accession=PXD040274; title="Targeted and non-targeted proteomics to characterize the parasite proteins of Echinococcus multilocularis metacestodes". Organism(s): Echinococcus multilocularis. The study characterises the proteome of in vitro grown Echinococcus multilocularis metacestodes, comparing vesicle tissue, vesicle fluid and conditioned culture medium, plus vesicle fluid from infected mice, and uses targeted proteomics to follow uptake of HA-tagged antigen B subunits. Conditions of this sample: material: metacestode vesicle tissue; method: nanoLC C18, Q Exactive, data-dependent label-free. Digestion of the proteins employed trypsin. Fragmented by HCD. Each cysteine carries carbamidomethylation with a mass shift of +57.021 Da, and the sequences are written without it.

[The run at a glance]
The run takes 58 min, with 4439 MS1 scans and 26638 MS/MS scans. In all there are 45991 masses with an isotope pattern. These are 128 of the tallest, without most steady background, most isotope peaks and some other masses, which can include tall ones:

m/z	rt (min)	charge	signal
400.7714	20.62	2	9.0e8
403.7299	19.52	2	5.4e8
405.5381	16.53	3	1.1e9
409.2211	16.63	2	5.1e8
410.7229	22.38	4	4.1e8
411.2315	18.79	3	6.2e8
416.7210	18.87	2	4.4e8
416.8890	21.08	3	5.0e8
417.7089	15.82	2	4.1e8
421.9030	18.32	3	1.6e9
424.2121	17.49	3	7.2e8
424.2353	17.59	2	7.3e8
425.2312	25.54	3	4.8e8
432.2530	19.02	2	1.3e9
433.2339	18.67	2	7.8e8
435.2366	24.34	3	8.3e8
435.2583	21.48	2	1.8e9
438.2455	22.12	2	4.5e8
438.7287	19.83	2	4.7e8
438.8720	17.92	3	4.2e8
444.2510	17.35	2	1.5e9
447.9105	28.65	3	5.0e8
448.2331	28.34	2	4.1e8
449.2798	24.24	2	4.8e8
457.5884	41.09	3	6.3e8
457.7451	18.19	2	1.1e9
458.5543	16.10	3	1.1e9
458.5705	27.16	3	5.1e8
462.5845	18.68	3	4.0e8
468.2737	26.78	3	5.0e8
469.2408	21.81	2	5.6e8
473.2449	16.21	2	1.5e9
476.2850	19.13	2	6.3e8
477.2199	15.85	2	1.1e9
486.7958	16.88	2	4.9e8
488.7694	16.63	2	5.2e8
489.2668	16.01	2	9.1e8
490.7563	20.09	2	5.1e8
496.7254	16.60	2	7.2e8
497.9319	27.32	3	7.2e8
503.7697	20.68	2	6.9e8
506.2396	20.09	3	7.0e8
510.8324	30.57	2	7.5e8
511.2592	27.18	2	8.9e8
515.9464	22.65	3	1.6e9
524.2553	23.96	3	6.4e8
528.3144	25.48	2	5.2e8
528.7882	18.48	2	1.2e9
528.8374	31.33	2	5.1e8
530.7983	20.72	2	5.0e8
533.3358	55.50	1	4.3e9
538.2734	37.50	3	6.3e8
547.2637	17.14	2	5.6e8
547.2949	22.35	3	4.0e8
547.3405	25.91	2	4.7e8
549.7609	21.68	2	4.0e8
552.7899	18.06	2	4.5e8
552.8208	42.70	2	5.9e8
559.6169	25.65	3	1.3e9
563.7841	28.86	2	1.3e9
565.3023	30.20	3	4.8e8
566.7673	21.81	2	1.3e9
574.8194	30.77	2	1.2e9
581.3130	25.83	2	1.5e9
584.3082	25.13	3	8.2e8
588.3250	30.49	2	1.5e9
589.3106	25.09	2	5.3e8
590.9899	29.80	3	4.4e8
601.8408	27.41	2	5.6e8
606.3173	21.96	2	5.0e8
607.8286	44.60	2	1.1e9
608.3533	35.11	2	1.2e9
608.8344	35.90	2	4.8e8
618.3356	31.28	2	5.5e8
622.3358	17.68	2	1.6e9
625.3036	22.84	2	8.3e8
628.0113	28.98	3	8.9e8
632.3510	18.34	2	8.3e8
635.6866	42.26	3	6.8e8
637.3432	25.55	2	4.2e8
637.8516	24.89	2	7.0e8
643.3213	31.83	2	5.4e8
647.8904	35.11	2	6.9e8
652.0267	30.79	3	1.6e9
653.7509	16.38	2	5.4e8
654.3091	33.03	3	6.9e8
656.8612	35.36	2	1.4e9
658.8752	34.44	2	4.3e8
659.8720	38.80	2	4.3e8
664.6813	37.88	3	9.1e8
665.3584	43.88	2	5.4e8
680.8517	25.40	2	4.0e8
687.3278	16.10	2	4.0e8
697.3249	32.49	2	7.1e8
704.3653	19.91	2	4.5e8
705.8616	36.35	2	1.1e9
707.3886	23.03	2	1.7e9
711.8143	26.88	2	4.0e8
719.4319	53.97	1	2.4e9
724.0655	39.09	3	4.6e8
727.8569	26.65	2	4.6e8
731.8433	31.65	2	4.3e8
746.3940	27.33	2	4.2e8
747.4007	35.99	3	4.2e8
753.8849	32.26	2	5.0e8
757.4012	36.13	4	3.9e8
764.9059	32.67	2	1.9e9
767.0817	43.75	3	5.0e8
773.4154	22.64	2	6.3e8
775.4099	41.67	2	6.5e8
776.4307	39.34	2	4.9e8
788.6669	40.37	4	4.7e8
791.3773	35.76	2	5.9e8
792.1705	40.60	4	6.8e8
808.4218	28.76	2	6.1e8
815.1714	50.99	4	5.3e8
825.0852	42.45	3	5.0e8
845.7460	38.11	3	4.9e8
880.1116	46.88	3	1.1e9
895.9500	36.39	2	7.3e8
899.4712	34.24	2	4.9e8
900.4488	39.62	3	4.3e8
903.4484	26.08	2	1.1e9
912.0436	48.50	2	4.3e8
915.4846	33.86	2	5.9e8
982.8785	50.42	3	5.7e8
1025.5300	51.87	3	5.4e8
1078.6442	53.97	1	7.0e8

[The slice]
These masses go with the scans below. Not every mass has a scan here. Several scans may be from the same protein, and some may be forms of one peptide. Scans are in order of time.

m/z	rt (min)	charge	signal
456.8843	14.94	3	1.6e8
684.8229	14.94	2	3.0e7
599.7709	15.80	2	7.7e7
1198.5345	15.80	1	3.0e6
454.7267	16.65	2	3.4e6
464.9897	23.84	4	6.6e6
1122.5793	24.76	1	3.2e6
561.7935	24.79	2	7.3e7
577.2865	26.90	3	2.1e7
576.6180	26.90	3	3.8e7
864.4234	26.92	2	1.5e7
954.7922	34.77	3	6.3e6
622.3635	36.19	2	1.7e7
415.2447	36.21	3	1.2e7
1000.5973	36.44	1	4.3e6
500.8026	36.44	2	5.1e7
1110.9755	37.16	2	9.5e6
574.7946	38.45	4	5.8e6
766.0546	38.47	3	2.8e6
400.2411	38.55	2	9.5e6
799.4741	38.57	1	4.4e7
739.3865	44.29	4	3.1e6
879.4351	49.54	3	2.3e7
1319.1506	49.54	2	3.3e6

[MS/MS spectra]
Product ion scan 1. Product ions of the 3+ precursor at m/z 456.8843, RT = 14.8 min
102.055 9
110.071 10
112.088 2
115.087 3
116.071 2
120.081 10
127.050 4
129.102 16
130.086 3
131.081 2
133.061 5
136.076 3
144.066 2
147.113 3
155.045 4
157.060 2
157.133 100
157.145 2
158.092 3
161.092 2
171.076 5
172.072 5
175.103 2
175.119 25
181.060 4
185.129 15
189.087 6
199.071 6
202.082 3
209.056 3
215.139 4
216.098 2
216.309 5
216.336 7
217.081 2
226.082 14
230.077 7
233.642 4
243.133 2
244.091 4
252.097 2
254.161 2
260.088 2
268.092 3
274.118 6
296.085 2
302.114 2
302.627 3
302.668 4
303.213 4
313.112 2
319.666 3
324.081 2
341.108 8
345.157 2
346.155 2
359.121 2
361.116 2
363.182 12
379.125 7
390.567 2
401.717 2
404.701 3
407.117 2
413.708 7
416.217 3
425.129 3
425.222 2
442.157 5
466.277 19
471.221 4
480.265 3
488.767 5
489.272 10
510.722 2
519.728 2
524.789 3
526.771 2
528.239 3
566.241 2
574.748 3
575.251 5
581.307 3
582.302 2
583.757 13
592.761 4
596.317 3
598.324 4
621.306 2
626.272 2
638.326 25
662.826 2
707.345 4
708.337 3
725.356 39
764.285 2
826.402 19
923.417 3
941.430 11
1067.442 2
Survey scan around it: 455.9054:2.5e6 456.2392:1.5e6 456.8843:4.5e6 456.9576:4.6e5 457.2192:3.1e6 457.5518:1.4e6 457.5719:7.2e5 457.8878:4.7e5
Peak labels: 175.119 y1 +R; 303.213 y2 +K; 466.277 y3 +Y; 233.642 y3(2+); 581.307 y4 +D; 638.326 y5 +G; 319.666 y5(2+); 725.356 y6 +S; 363.182 y6(2+); 826.402 y7 +T; 413.708 y7(2+); 941.430 y8 +D; 471.221 y8(2+); 528.239 y9(2+) +N; 592.761 y10(2+) +E; 185.129 b2 +AI; 158.092 y1-NH3; 707.345 y6-H2O; 708.337 y6-NH3; 404.701 y7-H2O(2+); 923.417 y8-H2O; 519.728 y9-NH3(2+); 583.757 y10-H2O(2+); 626.272 b6-H2O; 157.133 a2; 161.092 internal TS-CO; 171.076 internal TS-H2O; 189.087 internal TS; 199.071 internal DT-H2O; 202.082 internal ND-CO; 215.139 internal IE-CO; 216.098 internal EN-CO; 217.081 internal DT; 226.082 internal EN-H2O; 230.077 internal ND; 243.133 internal IE; 244.091 internal EN; 260.088 internal SGD; 341.108 internal END-H2O; 359.121 internal END; 102.055 imm. E; 112.088 imm. R-NH3; 136.076 imm. Y
Candidate peptides:
1. AIENDTSGDYKR - near certain
Protein: Annexin (EmuJ_000330300, A0A068XXM5)

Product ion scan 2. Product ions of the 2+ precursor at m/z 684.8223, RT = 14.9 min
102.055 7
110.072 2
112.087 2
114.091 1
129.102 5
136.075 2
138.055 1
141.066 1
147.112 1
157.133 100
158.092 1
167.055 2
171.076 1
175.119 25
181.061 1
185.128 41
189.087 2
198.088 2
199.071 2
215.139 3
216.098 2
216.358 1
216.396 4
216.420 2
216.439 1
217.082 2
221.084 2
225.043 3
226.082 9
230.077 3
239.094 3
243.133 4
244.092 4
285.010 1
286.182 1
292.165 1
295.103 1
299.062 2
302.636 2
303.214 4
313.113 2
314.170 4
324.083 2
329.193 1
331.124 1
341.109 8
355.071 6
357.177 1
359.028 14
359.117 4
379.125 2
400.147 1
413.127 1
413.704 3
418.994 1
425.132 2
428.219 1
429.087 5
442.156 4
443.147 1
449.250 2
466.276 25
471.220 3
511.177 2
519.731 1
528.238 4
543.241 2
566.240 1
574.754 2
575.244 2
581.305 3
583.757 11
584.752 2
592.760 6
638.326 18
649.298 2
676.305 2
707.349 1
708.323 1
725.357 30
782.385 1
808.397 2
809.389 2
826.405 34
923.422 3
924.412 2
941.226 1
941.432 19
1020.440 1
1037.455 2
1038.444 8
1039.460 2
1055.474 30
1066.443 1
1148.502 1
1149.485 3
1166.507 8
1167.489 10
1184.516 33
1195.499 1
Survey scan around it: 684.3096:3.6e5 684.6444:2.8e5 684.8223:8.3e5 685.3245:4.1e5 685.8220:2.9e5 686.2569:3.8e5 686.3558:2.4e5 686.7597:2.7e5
Same neutral mass as scan 1, in a different charge state and at about the same time. The peaks in common include that scan's y5, y6, y7, y7(2+), y8, y8(2+), y9(2+) and y10(2+).
Peak labels: 175.119 y1 +R; 303.214 y2 +K; 466.276 y3 +Y; 581.305 y4 +D; 638.326 y5 +G; 725.357 y6 +S; 826.405 y7 +T; 413.704 y7(2+); 941.432 y8 +D; 471.220 y8(2+); 1055.474 y9 +N; 528.238 y9(2+); 1184.516 y10 +E; 592.760 y10(2+); 649.298 y11(2+) +I; 185.128 b2 +AI; 314.170 b3 +E; 543.241 b5 +ND; 158.092 y1-NH3; 449.250 y3-NH3; 707.349 y6-H2O; 808.397 y7-H2O; 923.422 y8-H2O; 924.412 y8-NH3; 1037.455 y9-H2O; 1038.444 y9-NH3; 519.731 y9-NH3(2+); 1166.507 y10-H2O; 1167.489 y10-NH3; 583.757 y10-H2O(2+); 157.133 a2; 676.305 p-NH3(2+); 171.076 internal TS-H2O; 189.087 internal TS; 199.071 internal DT-H2O; 215.139 internal IE-CO; 216.098 internal EN-CO; 217.082 internal DT; 226.082 internal EN-H2O; 230.077 internal ND; 243.133 internal IE; 244.092 internal EN; 292.165 internal YK; 313.113 internal NDT-H2O; 331.124 internal NDT; 341.109 internal END-H2O; 357.177 internal IEN; 359.117 internal END; 102.055 imm. E; 112.087 imm. R-NH3; 136.075 imm. Y
Candidate peptides:
1. AIENDTSGDYKR - near certain
Protein: Annexin (EmuJ_000330300, A0A068XXM5)

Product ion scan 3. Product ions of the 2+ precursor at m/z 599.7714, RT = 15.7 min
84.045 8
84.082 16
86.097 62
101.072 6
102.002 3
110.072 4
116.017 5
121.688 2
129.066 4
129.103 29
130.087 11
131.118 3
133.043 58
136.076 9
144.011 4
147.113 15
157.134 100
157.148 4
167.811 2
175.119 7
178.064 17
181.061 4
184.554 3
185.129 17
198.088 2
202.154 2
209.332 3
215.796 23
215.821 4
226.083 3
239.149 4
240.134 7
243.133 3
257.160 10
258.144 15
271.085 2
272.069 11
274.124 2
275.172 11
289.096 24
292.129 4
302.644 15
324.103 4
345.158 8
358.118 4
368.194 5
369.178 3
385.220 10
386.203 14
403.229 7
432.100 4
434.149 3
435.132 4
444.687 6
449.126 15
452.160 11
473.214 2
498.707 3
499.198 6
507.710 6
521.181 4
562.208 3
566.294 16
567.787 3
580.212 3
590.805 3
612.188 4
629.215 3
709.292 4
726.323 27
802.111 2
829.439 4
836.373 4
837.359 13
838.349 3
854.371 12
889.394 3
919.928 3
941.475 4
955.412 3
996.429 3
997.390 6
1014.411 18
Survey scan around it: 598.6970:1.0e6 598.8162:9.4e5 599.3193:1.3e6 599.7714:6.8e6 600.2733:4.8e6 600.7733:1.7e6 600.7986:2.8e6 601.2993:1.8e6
Peak labels: 147.113 y1 +K; 275.172 y2 +Q; 403.229 y3 +Q; 566.294 y4 +Y; 726.323 y5 +C; 1014.411 y7 +CQ; 507.710 y7(2+); 185.129 b2 +AI; 345.158 b3 +C; 473.214 b4 +Q; 129.103 y1-H2O; 130.087 y1-NH3; 257.160 y2-H2O; 258.144 y2-NH3; 385.220 y3-H2O; 386.203 y3-NH3; 709.292 y5-NH3; 837.359 y6-NH3; 997.390 y7-NH3; 499.198 y7-NH3(2+); 157.134 a2; 274.124 internal IC; 289.096 internal CQ; 292.129 internal YQ; 324.103 internal CY; 449.126 internal CQC; 452.160 internal QCY; 562.208 internal ICQC; 612.188 internal CQCY; 84.045 imm. Q-NH3; 84.082 imm. K-NH3; 86.097 imm. L/I; 101.072 imm. Q; 133.043 imm. C(cam); 136.076 imm. Y
Candidate peptides:
1. AICQCYQQK - near certain
Protein: Annexin (EmuJ_000330300, A0A068XXM5)

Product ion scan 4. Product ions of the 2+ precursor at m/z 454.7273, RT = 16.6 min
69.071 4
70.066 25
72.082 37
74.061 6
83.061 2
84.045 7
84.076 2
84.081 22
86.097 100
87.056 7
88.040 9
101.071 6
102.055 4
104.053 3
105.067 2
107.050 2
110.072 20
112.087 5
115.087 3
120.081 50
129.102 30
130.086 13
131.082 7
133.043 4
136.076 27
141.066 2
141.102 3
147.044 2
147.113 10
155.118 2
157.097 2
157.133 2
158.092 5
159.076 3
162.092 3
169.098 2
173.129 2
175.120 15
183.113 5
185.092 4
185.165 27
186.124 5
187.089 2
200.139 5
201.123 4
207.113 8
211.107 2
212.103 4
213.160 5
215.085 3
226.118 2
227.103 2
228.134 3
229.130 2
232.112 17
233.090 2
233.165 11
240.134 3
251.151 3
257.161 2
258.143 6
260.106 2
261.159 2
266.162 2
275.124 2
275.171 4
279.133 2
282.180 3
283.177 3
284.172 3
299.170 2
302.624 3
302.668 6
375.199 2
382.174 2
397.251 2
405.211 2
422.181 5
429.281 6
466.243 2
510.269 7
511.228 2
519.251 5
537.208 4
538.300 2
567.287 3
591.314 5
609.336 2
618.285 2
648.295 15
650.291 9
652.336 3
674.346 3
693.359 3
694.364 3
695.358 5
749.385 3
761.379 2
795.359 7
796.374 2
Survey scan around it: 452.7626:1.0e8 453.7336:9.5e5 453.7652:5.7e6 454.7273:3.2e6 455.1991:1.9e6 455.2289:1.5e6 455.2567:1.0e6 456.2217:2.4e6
Peak labels: 175.120 y1 +R; 405.211 y3 +TE; 519.251 y4 +N; 648.295 y5 +E; 795.359 y6 +F; 261.159 b2 +IF; 158.092 y1-NH3; 233.165 a2; 74.061 imm. T; 84.045 imm. E-H2O; 86.097 imm. L/I; 87.056 imm. N; 102.055 imm. E; 112.087 imm. R-NH3; 120.081 imm. F
Candidate peptides:
1. IFENTER - near certain
Protein: Tetraspanin (EmuJ_000833400, A0A068Y7H8)

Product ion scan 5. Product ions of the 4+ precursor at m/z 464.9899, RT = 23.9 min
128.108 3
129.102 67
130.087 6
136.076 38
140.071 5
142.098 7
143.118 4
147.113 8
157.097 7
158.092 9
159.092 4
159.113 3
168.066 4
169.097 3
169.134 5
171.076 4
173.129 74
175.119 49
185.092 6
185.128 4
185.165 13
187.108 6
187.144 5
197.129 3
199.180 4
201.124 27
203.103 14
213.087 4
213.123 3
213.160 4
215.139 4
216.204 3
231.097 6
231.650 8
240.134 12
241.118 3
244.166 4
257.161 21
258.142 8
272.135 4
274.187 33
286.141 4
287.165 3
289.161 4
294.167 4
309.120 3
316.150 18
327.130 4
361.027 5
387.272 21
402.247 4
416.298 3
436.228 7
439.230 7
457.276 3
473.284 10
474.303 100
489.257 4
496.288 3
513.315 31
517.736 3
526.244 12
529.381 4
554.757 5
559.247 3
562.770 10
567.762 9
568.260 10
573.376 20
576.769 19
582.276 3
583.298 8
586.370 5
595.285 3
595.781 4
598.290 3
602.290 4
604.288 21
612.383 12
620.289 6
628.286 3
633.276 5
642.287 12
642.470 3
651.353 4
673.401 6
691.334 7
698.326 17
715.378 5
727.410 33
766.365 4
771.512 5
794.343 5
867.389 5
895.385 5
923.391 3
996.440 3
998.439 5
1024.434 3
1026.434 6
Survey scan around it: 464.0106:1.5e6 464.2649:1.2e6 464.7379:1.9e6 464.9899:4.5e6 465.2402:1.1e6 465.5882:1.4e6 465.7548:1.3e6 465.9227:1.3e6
Peak labels: 175.119 y1 +R; 274.187 y2 +V; 387.272 y3 +I; 474.303 y4 +S; 573.376 y5 +V; 258.142 b2 +KE; 526.244 b9(2+); 576.769 b10(2+) +T; 642.287 b11(2+) +M; 158.092 y1-NH3; 257.161 y2-NH3; 457.276 y4-NH3; 240.134 b2-H2O; 241.118 b2-NH3; 517.736 b9-NH3(2+); 567.762 b10-H2O(2+); 568.260 b10-NH3(2+); 633.276 b11-H2O(2+); 136.076 imm. Y
Candidate peptides:
1. KETSGNYRDTMVSIVR via the M+1 peak - near certain
Protein: Annexin (EmuJ_000330300, A0A068XXM5)

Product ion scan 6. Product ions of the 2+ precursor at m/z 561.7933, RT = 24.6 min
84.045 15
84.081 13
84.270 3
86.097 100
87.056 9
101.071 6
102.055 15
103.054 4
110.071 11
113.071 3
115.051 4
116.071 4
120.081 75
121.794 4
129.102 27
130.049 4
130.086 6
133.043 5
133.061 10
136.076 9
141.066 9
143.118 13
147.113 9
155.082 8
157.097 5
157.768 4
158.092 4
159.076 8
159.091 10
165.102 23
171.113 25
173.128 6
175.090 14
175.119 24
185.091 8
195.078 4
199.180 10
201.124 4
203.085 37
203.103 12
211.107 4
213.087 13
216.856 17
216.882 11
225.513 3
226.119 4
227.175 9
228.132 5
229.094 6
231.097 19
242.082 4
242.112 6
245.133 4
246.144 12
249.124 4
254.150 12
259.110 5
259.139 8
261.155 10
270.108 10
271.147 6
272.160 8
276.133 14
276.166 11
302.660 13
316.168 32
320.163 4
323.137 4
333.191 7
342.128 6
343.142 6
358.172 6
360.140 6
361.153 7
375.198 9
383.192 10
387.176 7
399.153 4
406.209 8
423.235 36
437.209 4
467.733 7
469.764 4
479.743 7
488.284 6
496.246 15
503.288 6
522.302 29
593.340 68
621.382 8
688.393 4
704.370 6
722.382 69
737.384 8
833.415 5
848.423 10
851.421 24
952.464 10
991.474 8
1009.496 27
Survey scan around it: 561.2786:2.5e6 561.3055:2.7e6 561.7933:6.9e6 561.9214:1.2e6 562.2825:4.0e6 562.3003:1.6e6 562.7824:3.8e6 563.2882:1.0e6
Peak labels: 175.119 y1 +R; 276.166 y2 +T; 423.235 y3 +F; 522.302 y4 +V; 593.340 y5 +A; 722.382 y6 +E; 851.421 y7 +E; 952.464 y8 +T; 1009.496 y9 +G; 171.113 b2 +LG; 272.160 b3 +T; 158.092 y1-NH3; 259.139 y2-NH3; 406.209 y3-NH3; 704.370 y6-H2O; 833.415 y7-H2O; 467.733 y8-H2O(2+); 991.474 y9-H2O; 496.246 y9-H2O(2+); 254.150 b3-H2O; 383.192 b4-H2O; 143.118 a2; 141.066 internal GT-H2O; 159.076 internal GT; 203.103 internal TE-CO; 213.087 internal TE-H2O; 231.097 internal TE; 249.124 internal FT; 342.128 internal TEE-H2O; 360.140 internal TEE; 84.045 imm. E-H2O; 86.097 imm. L/I; 102.055 imm. E; 120.081 imm. F
Candidate peptides:
1. LGTEEAVFTR - near certain
Protein: Annexin (EmuJ_000330300, A0A068XXM5)
Looks chimeric with: FQCSLLNNK, charge 2, m/z 562.28; its peaks: 147.113 y1; 261.155 y2; 276.133 b2; 375.198 y3; 488.284 y4; 688.393 y6; 848.423 y7

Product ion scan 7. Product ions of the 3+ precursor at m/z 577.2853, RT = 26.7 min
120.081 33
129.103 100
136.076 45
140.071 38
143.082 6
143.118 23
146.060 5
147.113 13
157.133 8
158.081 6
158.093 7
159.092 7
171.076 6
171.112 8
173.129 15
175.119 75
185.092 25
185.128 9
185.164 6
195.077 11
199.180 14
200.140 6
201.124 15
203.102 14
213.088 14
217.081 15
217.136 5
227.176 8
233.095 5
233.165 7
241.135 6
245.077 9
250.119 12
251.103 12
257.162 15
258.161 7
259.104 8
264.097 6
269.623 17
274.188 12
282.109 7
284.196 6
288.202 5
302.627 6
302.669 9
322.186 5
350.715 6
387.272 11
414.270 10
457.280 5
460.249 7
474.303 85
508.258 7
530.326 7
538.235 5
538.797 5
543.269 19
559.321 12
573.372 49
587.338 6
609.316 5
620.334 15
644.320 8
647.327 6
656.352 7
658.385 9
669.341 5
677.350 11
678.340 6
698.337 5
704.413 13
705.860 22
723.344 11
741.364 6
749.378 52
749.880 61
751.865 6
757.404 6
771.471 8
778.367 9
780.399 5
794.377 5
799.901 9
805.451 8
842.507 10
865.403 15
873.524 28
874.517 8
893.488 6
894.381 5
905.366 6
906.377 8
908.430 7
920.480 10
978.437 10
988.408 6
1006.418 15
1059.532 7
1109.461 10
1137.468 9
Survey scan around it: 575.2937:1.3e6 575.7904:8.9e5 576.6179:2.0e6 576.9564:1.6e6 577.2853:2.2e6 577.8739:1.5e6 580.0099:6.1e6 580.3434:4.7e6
Peak labels: 175.119 y1 +R; 274.188 y2 +V; 387.272 y3 +I; 474.303 y4 +S; 573.372 y5 +V; 704.413 y6 +M; 920.480 y8 +DT; 538.797 y9(2+) +R; 620.334 y10(2+) +Y; 677.350 y11(2+) +N; 705.860 y12(2+) +G; 749.378 y13(2+) +S; 799.901 y14(2+) +T; 158.093 y1-NH3; 257.162 y2-NH3; 457.280 y4-NH3; 213.088 b2-H2O; 905.366 b8-H2O; 1006.418 b9-H2O; 1137.468 b10-H2O; 203.102 a2; 259.104 internal SGN; 136.076 imm. Y; 749.880 y13(2+) M+1; 906.377 b8-H2O M+1
Candidate peptides:
1. ETSGNYRDTMVSIVR via the M+2 peak - near certain
Protein: Annexin (EmuJ_000330300, A0A068XXM5)

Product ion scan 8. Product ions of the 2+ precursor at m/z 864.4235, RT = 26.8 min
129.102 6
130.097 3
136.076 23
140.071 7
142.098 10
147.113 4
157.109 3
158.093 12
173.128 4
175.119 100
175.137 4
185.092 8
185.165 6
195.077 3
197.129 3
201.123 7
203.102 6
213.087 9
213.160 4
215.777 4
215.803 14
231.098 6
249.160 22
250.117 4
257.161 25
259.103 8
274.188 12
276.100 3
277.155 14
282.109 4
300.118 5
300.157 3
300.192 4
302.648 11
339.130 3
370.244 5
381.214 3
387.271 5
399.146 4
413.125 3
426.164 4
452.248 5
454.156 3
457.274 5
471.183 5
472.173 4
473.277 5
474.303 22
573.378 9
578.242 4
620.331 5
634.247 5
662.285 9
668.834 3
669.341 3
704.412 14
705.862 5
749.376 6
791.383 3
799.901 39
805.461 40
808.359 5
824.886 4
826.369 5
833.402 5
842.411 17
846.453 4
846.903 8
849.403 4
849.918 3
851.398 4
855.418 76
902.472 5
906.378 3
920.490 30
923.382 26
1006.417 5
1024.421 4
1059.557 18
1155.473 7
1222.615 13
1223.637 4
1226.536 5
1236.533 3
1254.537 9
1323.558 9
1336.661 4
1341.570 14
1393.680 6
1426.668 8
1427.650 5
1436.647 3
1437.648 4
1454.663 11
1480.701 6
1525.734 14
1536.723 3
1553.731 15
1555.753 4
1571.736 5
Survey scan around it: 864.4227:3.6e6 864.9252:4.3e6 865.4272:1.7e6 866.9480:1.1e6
Peak labels: 175.119 y1 +R; 274.188 y2 +V; 387.271 y3 +I; 474.303 y4 +S; 573.378 y5 +V; 704.412 y6 +M; 805.461 y7 +T; 920.490 y8 +D; 620.331 y10(2+) +YR; 705.862 y12(2+) +GN; 749.376 y13(2+) +S; 799.901 y14(2+) +T; 231.098 b2 +ET; 808.359 b7; 923.382 b8 +D; 1024.421 b9 +T; 1155.473 b10 +M; 578.242 b10(2+); 1254.537 b11 +V; 1341.570 b12 +S; 1454.663 b13 +I; 1553.731 b14 +V; 157.109 y1-H2O; 158.093 y1-NH3; 257.161 y2-NH3; 370.244 y3-NH3; 457.274 y4-NH3; 902.472 y8-H2O; 1059.557 y9-NH3; 1222.615 y10-NH3; 1336.661 y11-NH3; 668.834 y11-NH3(2+); 1393.680 y12-NH3; 791.383 y14-NH3(2+); 213.087 b2-H2O; 300.118 b3-H2O; 471.183 b5-H2O; 472.173 b5-NH3; 634.247 b6-H2O; 1006.417 b9-H2O; 1236.533 b11-H2O; 1323.558 b12-H2O; 662.285 b12-H2O(2+); 1436.647 b13-H2O; 1437.648 b13-NH3; 203.102 a2; 1426.668 a13; 1525.734 a14; 855.418 p-H2O(2+); 173.128 internal SI-CO; 185.165 internal IV-CO; 201.123 internal SI; 213.160 internal IV; 259.103 internal SGN; 300.192 internal VSI; 136.076 imm. Y; 669.341 y11-NH3(2+) M+1
Candidate peptides:
1. ETSGNYRDTMVSIVR - near certain
Protein: Annexin (EmuJ_000330300, A0A068XXM5)

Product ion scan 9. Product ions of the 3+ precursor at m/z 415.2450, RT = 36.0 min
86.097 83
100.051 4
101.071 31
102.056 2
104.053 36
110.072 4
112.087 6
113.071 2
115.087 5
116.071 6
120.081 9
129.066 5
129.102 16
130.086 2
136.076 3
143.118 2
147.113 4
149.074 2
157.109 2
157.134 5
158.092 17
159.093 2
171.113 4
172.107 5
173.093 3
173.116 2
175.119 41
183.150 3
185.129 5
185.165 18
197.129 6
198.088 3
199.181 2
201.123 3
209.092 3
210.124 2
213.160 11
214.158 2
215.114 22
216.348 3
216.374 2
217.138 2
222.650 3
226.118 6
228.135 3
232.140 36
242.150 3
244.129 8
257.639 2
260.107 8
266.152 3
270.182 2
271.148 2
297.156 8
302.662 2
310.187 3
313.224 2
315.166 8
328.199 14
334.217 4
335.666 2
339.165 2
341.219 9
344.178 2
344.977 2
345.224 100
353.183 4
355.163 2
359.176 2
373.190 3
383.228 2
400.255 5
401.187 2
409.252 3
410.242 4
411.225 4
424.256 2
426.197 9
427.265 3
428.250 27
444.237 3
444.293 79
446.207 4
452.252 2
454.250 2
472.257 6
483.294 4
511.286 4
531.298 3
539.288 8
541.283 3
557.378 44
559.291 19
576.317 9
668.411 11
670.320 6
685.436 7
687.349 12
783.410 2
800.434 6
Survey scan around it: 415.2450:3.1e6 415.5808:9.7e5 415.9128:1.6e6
Peak labels: 175.119 y1 +R; 232.140 y2 +G; 345.224 y3 +L; 173.116 y3(2+); 444.293 y4 +V; 222.650 y4(2+); 557.378 y5 +L; 685.436 y6 +Q; 244.129 b2 +DK; 315.166 b3 +A; 428.250 b4 +L; 559.291 b5 +M; 687.349 b6 +Q; 344.178 b6(2+); 800.434 b7 +L; 157.109 y1-H2O; 158.092 y1-NH3; 215.114 y2-NH3; 328.199 y3-NH3; 427.265 y4-NH3; 668.411 y6-NH3; 226.118 b2-H2O; 297.156 b3-H2O; 410.242 b4-H2O; 411.225 b4-NH3; 541.283 b5-H2O; 670.320 b6-NH3; 335.666 b6-NH3(2+); 783.410 b7-NH3; 400.255 a4; 531.298 a5; 143.118 internal LG-CO; 157.134 internal AL-CO; 171.113 internal LG; 185.129 internal AL; 185.165 internal LV-CO; 213.160 internal LV; 242.150 internal QL; 260.107 internal MQ; 270.182 internal VLG; 313.224 internal KAL; 341.219 internal QLV; 373.190 internal LMQ; 472.257 internal MQLV; 86.097 imm. L/I; 101.071 imm. Q; 104.053 imm. M; 112.087 imm. R-NH3
Candidate peptides:
1. DKALMQLVLGR - near certain
Protein: Annexin (EmuJ_000330300, A0A068XXM5)

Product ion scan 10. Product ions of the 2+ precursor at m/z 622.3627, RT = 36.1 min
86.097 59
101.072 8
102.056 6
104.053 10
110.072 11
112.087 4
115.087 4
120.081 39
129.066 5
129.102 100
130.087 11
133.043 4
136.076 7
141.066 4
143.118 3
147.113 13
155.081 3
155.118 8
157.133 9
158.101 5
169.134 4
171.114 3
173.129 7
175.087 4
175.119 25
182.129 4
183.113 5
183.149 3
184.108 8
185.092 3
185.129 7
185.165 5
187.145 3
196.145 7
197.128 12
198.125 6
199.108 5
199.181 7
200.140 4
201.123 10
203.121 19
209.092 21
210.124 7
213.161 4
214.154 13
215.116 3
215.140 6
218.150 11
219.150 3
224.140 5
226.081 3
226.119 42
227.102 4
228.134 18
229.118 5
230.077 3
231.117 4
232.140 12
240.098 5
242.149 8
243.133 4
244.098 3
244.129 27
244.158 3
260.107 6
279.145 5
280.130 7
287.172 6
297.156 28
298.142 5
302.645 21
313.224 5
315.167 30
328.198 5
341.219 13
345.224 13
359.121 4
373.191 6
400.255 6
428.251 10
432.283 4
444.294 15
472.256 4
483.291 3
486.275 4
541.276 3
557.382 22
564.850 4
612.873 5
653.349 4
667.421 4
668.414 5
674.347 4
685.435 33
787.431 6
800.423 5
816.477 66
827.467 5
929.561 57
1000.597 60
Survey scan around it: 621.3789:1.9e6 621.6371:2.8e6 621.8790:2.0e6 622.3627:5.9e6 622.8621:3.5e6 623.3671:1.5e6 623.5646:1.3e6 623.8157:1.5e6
The same neutral mass as scan 9, in a different charge state and at about the same time. Recurring here: scan 9's b3, b4, y1, y2, y3, y4, y5 and y6.
Peak labels: 175.119 y1 +R; 232.140 y2 +G; 345.224 y3 +L; 444.294 y4 +V; 557.382 y5 +L; 685.435 y6 +Q; 816.477 y7 +M; 929.561 y8 +L; 1000.597 y9 +A; 564.850 y10(2+) +K; 244.129 b2 +DK; 315.167 b3 +A; 428.251 b4 +L; 215.116 y2-NH3; 328.198 y3-NH3; 668.414 y6-NH3; 226.119 b2-H2O; 227.102 b2-NH3; 297.156 b3-H2O; 298.142 b3-NH3; 541.276 b5-H2O; 287.172 a3; 400.255 a4; 143.118 internal LG-CO; 157.133 internal AL-CO; 171.114 internal LG; 185.129 internal AL; 185.165 internal LV-CO; 200.140 internal KA; 213.161 internal LV; 214.154 internal QL-CO; 242.149 internal QL; 260.107 internal MQ; 313.224 internal KAL; 341.219 internal QLV; 373.191 internal LMQ; 472.256 internal MQLV; 486.275 internal LMQL; 86.097 imm. L/I; 101.072 imm. Q; 104.053 imm. M; 112.087 imm. R-NH3
Candidate peptides:
1. DKALMQLVLGR - near certain
Protein: Annexin (EmuJ_000330300, A0A068XXM5)

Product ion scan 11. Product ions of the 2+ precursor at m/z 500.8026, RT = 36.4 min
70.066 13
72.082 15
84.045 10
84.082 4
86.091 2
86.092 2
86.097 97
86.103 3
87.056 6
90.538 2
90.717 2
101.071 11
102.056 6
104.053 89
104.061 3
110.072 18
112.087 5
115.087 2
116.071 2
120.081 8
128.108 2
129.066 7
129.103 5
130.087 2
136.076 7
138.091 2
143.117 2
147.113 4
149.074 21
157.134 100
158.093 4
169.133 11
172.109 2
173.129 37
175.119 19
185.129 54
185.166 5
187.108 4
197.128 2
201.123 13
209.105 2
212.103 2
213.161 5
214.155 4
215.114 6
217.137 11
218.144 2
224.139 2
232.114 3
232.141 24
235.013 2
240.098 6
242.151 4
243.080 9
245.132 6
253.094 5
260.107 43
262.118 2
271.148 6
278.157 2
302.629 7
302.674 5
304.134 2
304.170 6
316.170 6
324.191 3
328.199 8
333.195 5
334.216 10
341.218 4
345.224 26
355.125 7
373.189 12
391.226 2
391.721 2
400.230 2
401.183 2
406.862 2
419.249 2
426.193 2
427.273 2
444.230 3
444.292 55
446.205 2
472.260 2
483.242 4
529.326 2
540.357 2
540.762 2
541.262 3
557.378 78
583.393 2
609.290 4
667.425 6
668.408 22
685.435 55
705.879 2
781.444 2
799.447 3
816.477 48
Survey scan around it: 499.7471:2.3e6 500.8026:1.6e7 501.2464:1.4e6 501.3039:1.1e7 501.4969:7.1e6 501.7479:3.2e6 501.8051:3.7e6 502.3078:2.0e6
Compared with scan 10, the neutral mass is about 243.12 Da lighter. The peaks in common include that scan's y1, y2, y3, y4, y5, y6 and y7. Shifted by that mass: scan 10's b4 to 185.129 (b2 here).
Peak labels: 175.119 y1 +R; 232.141 y2 +G; 345.224 y3 +L; 444.292 y4 +V; 557.378 y5 +L; 685.435 y6 +Q; 816.477 y7 +M; 185.129 b2 +AL; 316.170 b3 +M; 444.230 b4 +Q; 158.093 y1-NH3; 215.114 y2-NH3; 328.199 y3-NH3; 668.408 y6-NH3; 799.447 y7-NH3; 400.230 y7-NH3(2+); 157.134 a2; 185.166 internal LV-CO; 213.161 internal LV; 214.155 internal QL-CO; 217.137 internal LM-CO; 232.114 internal MQ-CO; 242.151 internal QL; 245.132 internal LM; 260.107 internal MQ; 341.218 internal QLV; 373.189 internal LMQ; 472.260 internal MQLV; 72.082 imm. V; 84.045 imm. Q-NH3; 86.097 imm. L/I; 101.071 imm. Q; 104.053 imm. M; 112.087 imm. R-NH3
Candidate peptides:
1. ALMQLVLGR - near certain
Protein: Annexin (EmuJ_000330300, A0A068XXM5)

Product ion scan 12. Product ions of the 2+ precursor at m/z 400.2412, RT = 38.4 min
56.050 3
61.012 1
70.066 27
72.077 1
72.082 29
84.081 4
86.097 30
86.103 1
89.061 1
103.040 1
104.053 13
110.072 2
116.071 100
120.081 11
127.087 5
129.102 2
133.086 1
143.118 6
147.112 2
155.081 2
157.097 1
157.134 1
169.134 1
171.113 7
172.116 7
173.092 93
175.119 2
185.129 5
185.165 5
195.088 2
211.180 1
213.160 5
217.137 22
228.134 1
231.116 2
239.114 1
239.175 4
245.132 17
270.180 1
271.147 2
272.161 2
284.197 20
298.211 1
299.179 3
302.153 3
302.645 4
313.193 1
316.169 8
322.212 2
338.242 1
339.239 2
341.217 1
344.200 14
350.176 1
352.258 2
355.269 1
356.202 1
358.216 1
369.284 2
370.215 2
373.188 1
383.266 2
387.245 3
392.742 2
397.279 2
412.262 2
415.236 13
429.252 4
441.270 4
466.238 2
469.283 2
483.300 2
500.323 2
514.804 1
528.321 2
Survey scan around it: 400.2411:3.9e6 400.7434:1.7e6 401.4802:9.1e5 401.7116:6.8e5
Peak labels: 116.071 y1 +P; 173.092 y2 +G; 272.161 y3 +V; 245.132 b2 +ML; 344.200 b3 +V; 415.236 b4 +A; 528.321 b5 +L; 155.081 y2-H2O; 217.137 a2; 387.245 a4; 500.323 a5; 129.102 internal VG-CO; 143.118 internal VA-CO; 157.097 internal VG; 157.134 internal AL-CO; 171.113 internal VA; 185.129 internal AL; 185.165 internal LV-CO; 213.160 internal LV; 270.180 internal LVG; 284.197 internal LVA; 341.217 internal ALVG; 383.266 internal VALV; 397.279 internal LVAL; 70.066 imm. P; 72.082 imm. V; 86.097 imm. L/I; 104.053 imm. M
Candidate peptides:
1. MLVALVGP - near certain
Protein: Annexin (EmuJ_000330300, A0A068XXM5)

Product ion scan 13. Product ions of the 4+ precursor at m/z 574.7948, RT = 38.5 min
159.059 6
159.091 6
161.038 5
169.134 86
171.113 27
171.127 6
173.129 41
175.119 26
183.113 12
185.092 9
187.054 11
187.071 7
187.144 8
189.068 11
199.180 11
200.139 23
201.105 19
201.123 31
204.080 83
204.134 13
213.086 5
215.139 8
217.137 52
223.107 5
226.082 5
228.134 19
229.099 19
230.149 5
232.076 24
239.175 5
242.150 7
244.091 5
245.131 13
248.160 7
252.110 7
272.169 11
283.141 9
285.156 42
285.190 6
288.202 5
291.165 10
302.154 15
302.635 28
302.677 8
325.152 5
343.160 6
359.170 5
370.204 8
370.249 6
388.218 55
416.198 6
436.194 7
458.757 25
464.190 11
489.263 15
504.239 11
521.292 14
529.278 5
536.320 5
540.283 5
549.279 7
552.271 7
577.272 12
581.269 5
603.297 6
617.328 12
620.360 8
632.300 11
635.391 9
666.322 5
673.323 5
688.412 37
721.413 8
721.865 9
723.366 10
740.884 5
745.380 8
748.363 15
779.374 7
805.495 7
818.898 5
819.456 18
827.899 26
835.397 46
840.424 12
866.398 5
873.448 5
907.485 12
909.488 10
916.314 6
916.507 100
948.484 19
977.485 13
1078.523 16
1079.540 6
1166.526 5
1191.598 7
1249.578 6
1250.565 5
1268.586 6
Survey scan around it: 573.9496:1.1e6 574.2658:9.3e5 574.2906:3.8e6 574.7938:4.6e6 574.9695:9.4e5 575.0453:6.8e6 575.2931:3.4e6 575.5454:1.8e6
Peak labels: 204.134 y2 +GK; 291.165 y3 +S; 388.218 y4 +P; 489.263 y5 +T; 840.424 y8 +GFF; 977.485 y9 +H; 1078.523 y10 +T; 1191.598 y11 +L; 721.865 y14(2+) +GGH; 779.374 y15(2+) +D; 827.899 y16(2+) +P; 552.271 y16(3+); 245.131 b2 +IM; 302.154 b3 +G; 529.278 b5 +LN; 603.297 b17(3+); 370.204 y4-H2O; 818.898 y16-H2O(2+); 721.413 b7-H2O; 748.363 b15-H2O(2+); 217.137 a2; 252.110 internal GGH; 285.156 internal GLN; 343.160 internal TPSG; 416.198 internal MGLN; 464.190 internal PDGGH; 577.272 internal PDGGHL
Candidate peptides:
1. IMGLNLPDGGHLTHGFFTPSGK - near certain
Protein: Serine hydroxymethyltransferase (EmuJ_000376600, A0A068Y2I8)
Looks chimeric with: SLISMLDVDR, charge 2, m/z 574.80; its peaks: 175.119 y1; 201.123 b2; 504.239 y4; 617.328 y5; 835.397 y7; 948.484 y8

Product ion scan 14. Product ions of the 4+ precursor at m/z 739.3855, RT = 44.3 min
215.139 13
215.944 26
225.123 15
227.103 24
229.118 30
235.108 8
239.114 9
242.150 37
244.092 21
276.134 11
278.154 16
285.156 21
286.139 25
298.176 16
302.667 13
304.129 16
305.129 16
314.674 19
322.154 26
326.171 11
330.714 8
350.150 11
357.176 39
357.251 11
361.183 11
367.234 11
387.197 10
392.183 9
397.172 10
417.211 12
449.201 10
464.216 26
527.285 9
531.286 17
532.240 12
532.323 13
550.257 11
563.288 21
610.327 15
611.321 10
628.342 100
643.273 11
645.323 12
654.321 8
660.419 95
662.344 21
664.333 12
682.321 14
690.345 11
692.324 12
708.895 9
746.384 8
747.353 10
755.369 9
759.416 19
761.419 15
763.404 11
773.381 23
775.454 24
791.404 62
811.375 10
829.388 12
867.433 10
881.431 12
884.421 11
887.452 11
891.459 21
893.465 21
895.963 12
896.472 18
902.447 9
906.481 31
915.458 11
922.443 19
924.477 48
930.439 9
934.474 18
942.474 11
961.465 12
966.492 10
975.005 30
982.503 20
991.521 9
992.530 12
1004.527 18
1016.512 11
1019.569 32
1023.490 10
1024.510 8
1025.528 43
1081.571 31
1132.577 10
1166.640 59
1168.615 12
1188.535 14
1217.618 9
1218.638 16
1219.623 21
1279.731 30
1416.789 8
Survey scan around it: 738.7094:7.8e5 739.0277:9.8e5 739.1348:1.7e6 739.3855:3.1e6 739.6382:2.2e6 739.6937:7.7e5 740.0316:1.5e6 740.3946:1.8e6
Peak labels: 357.251 y3 +PLK; 660.419 y5 +FR; 330.714 y5(2+); 775.454 y6 +D; 906.481 y7 +M; 1019.569 y8 +L; 1166.640 y9 +F; 1279.731 y10 +L; 1416.789 y11 +H; 708.895 y11(2+); 759.416 y12(2+) +T; 895.963 y15(2+) +GTD; 924.477 y16(2+) +G; 975.005 y17(2+) +T; 1025.528 y18(2+) +T; 1132.577 y20(2+) +TI; 242.150 b2 +LQ; 357.176 b3 +D; 527.285 b5 +LG; 690.345 b6 +Y; 791.404 b7 +T; 1024.510 b19(2+); 915.458 y16-H2O(2+); 966.492 y17-NH3(2+); 1016.512 y18-H2O(2+); 225.123 b2-NH3; 773.381 b7-H2O; 887.452 b8-NH3; 829.388 b16-NH3(2+); 763.404 a7; 286.139 internal DLG; 449.201 internal DLGY; 896.472 y15(2+) M+1
Candidate peptides:
1. LQDLGYTITTGGTDTHLFLMDFRPLK via the M+1 peak - near certain
Protein: Serine hydroxymethyltransferase (EmuJ_000376600, A0A068Y2I8)

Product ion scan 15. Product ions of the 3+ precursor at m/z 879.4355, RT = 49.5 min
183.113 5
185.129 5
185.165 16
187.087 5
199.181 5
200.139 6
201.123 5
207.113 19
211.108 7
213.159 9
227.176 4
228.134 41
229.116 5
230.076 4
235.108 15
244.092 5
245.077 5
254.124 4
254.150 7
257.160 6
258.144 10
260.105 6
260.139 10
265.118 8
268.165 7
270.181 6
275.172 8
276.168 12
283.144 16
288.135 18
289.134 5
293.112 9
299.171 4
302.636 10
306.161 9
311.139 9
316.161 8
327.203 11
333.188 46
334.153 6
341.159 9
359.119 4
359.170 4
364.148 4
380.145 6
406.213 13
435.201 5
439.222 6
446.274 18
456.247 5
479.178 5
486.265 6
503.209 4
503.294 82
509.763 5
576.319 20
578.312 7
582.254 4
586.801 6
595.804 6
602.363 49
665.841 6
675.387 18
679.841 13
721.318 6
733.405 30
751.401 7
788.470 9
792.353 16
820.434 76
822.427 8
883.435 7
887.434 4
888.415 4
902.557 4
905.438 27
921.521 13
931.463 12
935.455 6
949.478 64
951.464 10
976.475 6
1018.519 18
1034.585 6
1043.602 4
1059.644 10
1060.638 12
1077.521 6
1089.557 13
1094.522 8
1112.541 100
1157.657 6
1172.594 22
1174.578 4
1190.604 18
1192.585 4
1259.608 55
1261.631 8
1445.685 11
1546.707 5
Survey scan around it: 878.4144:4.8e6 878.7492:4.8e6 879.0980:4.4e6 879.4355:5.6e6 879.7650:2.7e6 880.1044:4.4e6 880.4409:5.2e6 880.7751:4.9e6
Peak labels: 276.168 y2 +TR; 333.188 y3 +G; 446.274 y4 +I; 503.294 y5 +G; 602.363 y6 +V; 733.405 y7 +M; 820.434 y8 +S; 949.478 y9 +E; 1112.541 y10 +Y; 1259.608 y11 +F; 1445.685 y12 +W; 235.108 b2 +YA; 364.148 b3 +E; 479.178 b4 +D; 721.318 b6 +KN; 792.353 b7 +A; 905.438 b8 +L; 1018.519 b9 +L; 509.763 b9(2+); 1089.557 b10 +A; 1190.604 b11 +T; 595.804 b11(2+); 316.161 y3-NH3; 486.265 y5-NH3; 931.463 y9-H2O; 1094.522 y10-H2O; 1192.585 y21-NH3(2+); 887.434 b8-H2O; 888.415 b8-NH3; 1172.594 b11-H2O; 586.801 b11-H2O(2+); 679.841 b12-H2O(2+); 207.113 a2; 185.129 internal AL; 199.181 internal LL-CO; 227.176 internal LL; 228.134 internal GIG; 245.077 internal ED; 260.139 internal TW-CO; 265.118 internal YE-CO; 270.181 internal VGI; 283.144 internal FY-CO; 288.135 internal TW; 293.112 internal YE; 299.171 internal NAL; 306.161 internal WF-CO; 311.139 internal FY; 327.203 internal VGIG; 334.153 internal WF; 341.159 internal ATW-H2O; 359.170 internal ATW; 380.145 internal YES; 435.201 internal TWF
Candidate peptides:
1. YAEDKNALLATWFYESMVGIGTR via the M+1 peak - near certain
Protein: Annexin (EmuJ_000330300, A0A068XXM5)

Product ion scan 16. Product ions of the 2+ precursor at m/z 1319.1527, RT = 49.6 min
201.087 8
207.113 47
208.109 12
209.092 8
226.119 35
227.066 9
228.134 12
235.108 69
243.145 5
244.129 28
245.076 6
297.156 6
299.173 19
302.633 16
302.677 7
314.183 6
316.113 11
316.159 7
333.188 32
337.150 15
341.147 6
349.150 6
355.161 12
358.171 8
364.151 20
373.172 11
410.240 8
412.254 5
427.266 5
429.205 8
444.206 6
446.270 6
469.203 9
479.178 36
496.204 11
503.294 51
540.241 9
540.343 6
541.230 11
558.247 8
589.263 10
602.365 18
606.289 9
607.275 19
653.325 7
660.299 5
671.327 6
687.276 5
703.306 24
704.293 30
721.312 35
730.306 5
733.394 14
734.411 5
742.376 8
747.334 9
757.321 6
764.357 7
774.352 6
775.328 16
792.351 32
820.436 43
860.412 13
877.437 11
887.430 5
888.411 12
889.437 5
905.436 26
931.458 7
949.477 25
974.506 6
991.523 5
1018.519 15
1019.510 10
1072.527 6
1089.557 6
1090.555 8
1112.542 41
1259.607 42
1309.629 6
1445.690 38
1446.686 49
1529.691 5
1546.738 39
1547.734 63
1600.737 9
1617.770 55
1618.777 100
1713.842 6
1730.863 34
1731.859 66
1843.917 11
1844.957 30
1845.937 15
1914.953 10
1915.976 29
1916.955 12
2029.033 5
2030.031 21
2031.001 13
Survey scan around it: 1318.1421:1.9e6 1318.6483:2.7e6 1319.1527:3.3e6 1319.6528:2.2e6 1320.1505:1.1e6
Peak labels: 333.188 y3 +GTR; 446.270 y4 +I; 503.294 y5 +G; 602.365 y6 +V; 733.394 y7 +M; 820.436 y8 +S; 949.477 y9 +E; 1112.542 y10 +Y; 1259.607 y11 +F; 1445.690 y12 +W; 1546.738 y13 +T; 1617.770 y14 +A; 1730.863 y15 +L; 2029.033 y18 +NAL; 235.108 b2 +YA; 364.151 b3 +E; 479.178 b4 +D; 607.275 b5 +K; 721.312 b6 +N; 792.351 b7 +A; 905.436 b8 +L; 1018.519 b9 +L; 1089.557 b10 +A; 316.159 y3-NH3; 931.458 y9-H2O; 1600.737 y14-NH3; 1713.842 y15-NH3; 589.263 b5-H2O; 703.306 b6-H2O; 704.293 b6-NH3; 775.328 b7-NH3; 887.430 b8-H2O; 888.411 b8-NH3; 1072.527 b10-NH3; 207.113 a2; 764.357 a7; 877.437 a8; 1309.629 p-NH3(2+); 201.087 internal AE; 227.066 internal ED-H2O; 228.134 internal GIG; 243.145 internal KN; 244.129 internal DK; 245.076 internal ED; 299.173 internal NAL; 314.183 internal KNA; 316.113 internal AED; 355.161 internal EDK-H2O; 358.171 internal DKN; 373.172 internal EDK; 412.254 internal NALL; 427.266 internal KNAL; 444.206 internal AEDK; 1090.555 b10 M+1; 1446.686 y12 M+1; 1547.734 y13 M+1; 1618.777 y14 M+1; 1731.859 y15 M+1; 2030.031 y18 M+1
Candidate peptides:
1. YAEDKNALLATWFYESMVGIGTR via the M+2 peak - near certain
Protein: Annexin (EmuJ_000330300, A0A068XXM5)

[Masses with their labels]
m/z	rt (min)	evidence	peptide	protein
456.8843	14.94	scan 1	AIENDTSGDYKR	Annexin (A0A068XXM5)
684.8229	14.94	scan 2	AIENDTSGDYKR	Annexin (A0A068XXM5)
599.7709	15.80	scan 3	AICQCYQQK	Annexin (A0A068XXM5)
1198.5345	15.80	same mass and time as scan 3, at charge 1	AICQCYQQK	Annexin (A0A068XXM5)
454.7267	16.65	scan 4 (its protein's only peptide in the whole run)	IFENTER	Tetraspanin (A0A068Y7H8) (rests on one peptide)
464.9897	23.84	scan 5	KETSGNYRDTMVSIVR via the M+1 peak	Annexin (A0A068XXM5)
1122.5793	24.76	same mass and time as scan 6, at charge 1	LGTEEAVFTR	Annexin (A0A068XXM5)
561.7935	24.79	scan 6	LGTEEAVFTR	Annexin (A0A068XXM5)
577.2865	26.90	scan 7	ETSGNYRDTMVSIVR via the M+2 peak	Annexin (A0A068XXM5)
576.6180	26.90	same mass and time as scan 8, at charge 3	ETSGNYRDTMVSIVR	Annexin (A0A068XXM5)
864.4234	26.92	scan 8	ETSGNYRDTMVSIVR	Annexin (A0A068XXM5)
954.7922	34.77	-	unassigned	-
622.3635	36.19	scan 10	DKALMQLVLGR	Annexin (A0A068XXM5)
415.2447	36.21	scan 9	DKALMQLVLGR	Annexin (A0A068XXM5)
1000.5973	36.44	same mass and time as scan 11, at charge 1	ALMQLVLGR	Annexin (A0A068XXM5)
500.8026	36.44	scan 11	ALMQLVLGR	Annexin (A0A068XXM5)
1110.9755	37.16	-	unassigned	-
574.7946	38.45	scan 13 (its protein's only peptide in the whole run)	IMGLNLPDGGHLTHGFFTPSGK	Serine hydroxymethyltransferase (A0A068Y2I8) (rests on one peptide)
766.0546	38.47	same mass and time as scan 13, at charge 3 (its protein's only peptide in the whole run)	IMGLNLPDGGHLTHGFFTPSGK	Serine hydroxymethyltransferase (A0A068Y2I8) (rests on one peptide)
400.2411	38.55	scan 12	MLVALVGP	Annexin (A0A068XXM5)
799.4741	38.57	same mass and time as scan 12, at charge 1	MLVALVGP	Annexin (A0A068XXM5)
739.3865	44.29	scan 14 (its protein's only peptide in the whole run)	LQDLGYTITTGGTDTHLFLMDFRPLK via the M+1 peak	Serine hydroxymethyltransferase (A0A068Y2I8) (rests on one peptide)
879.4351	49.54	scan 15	YAEDKNALLATWFYESMVGIGTR via the M+1 peak	Annexin (A0A068XXM5)
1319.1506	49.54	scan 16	YAEDKNALLATWFYESMVGIGTR via the M+2 peak	Annexin (A0A068XXM5)

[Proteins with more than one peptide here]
- Scans 1, 2, 3, 5, 6, 7, 8, 9, 10, 11, 12, 15 and 16: 9 peptides of Annexin (EmuJ_000330300, A0A068XXM5). These scans cover residues 344-353, 365-373, 384-433 and 456-475 of its 475 residues.
- Scans 13 and 14: 2 peptides of Serine hydroxymethyltransferase (EmuJ_000376600, A0A068Y2I8). These scans cover residues 120-141 and 339-364 of its 477 residues.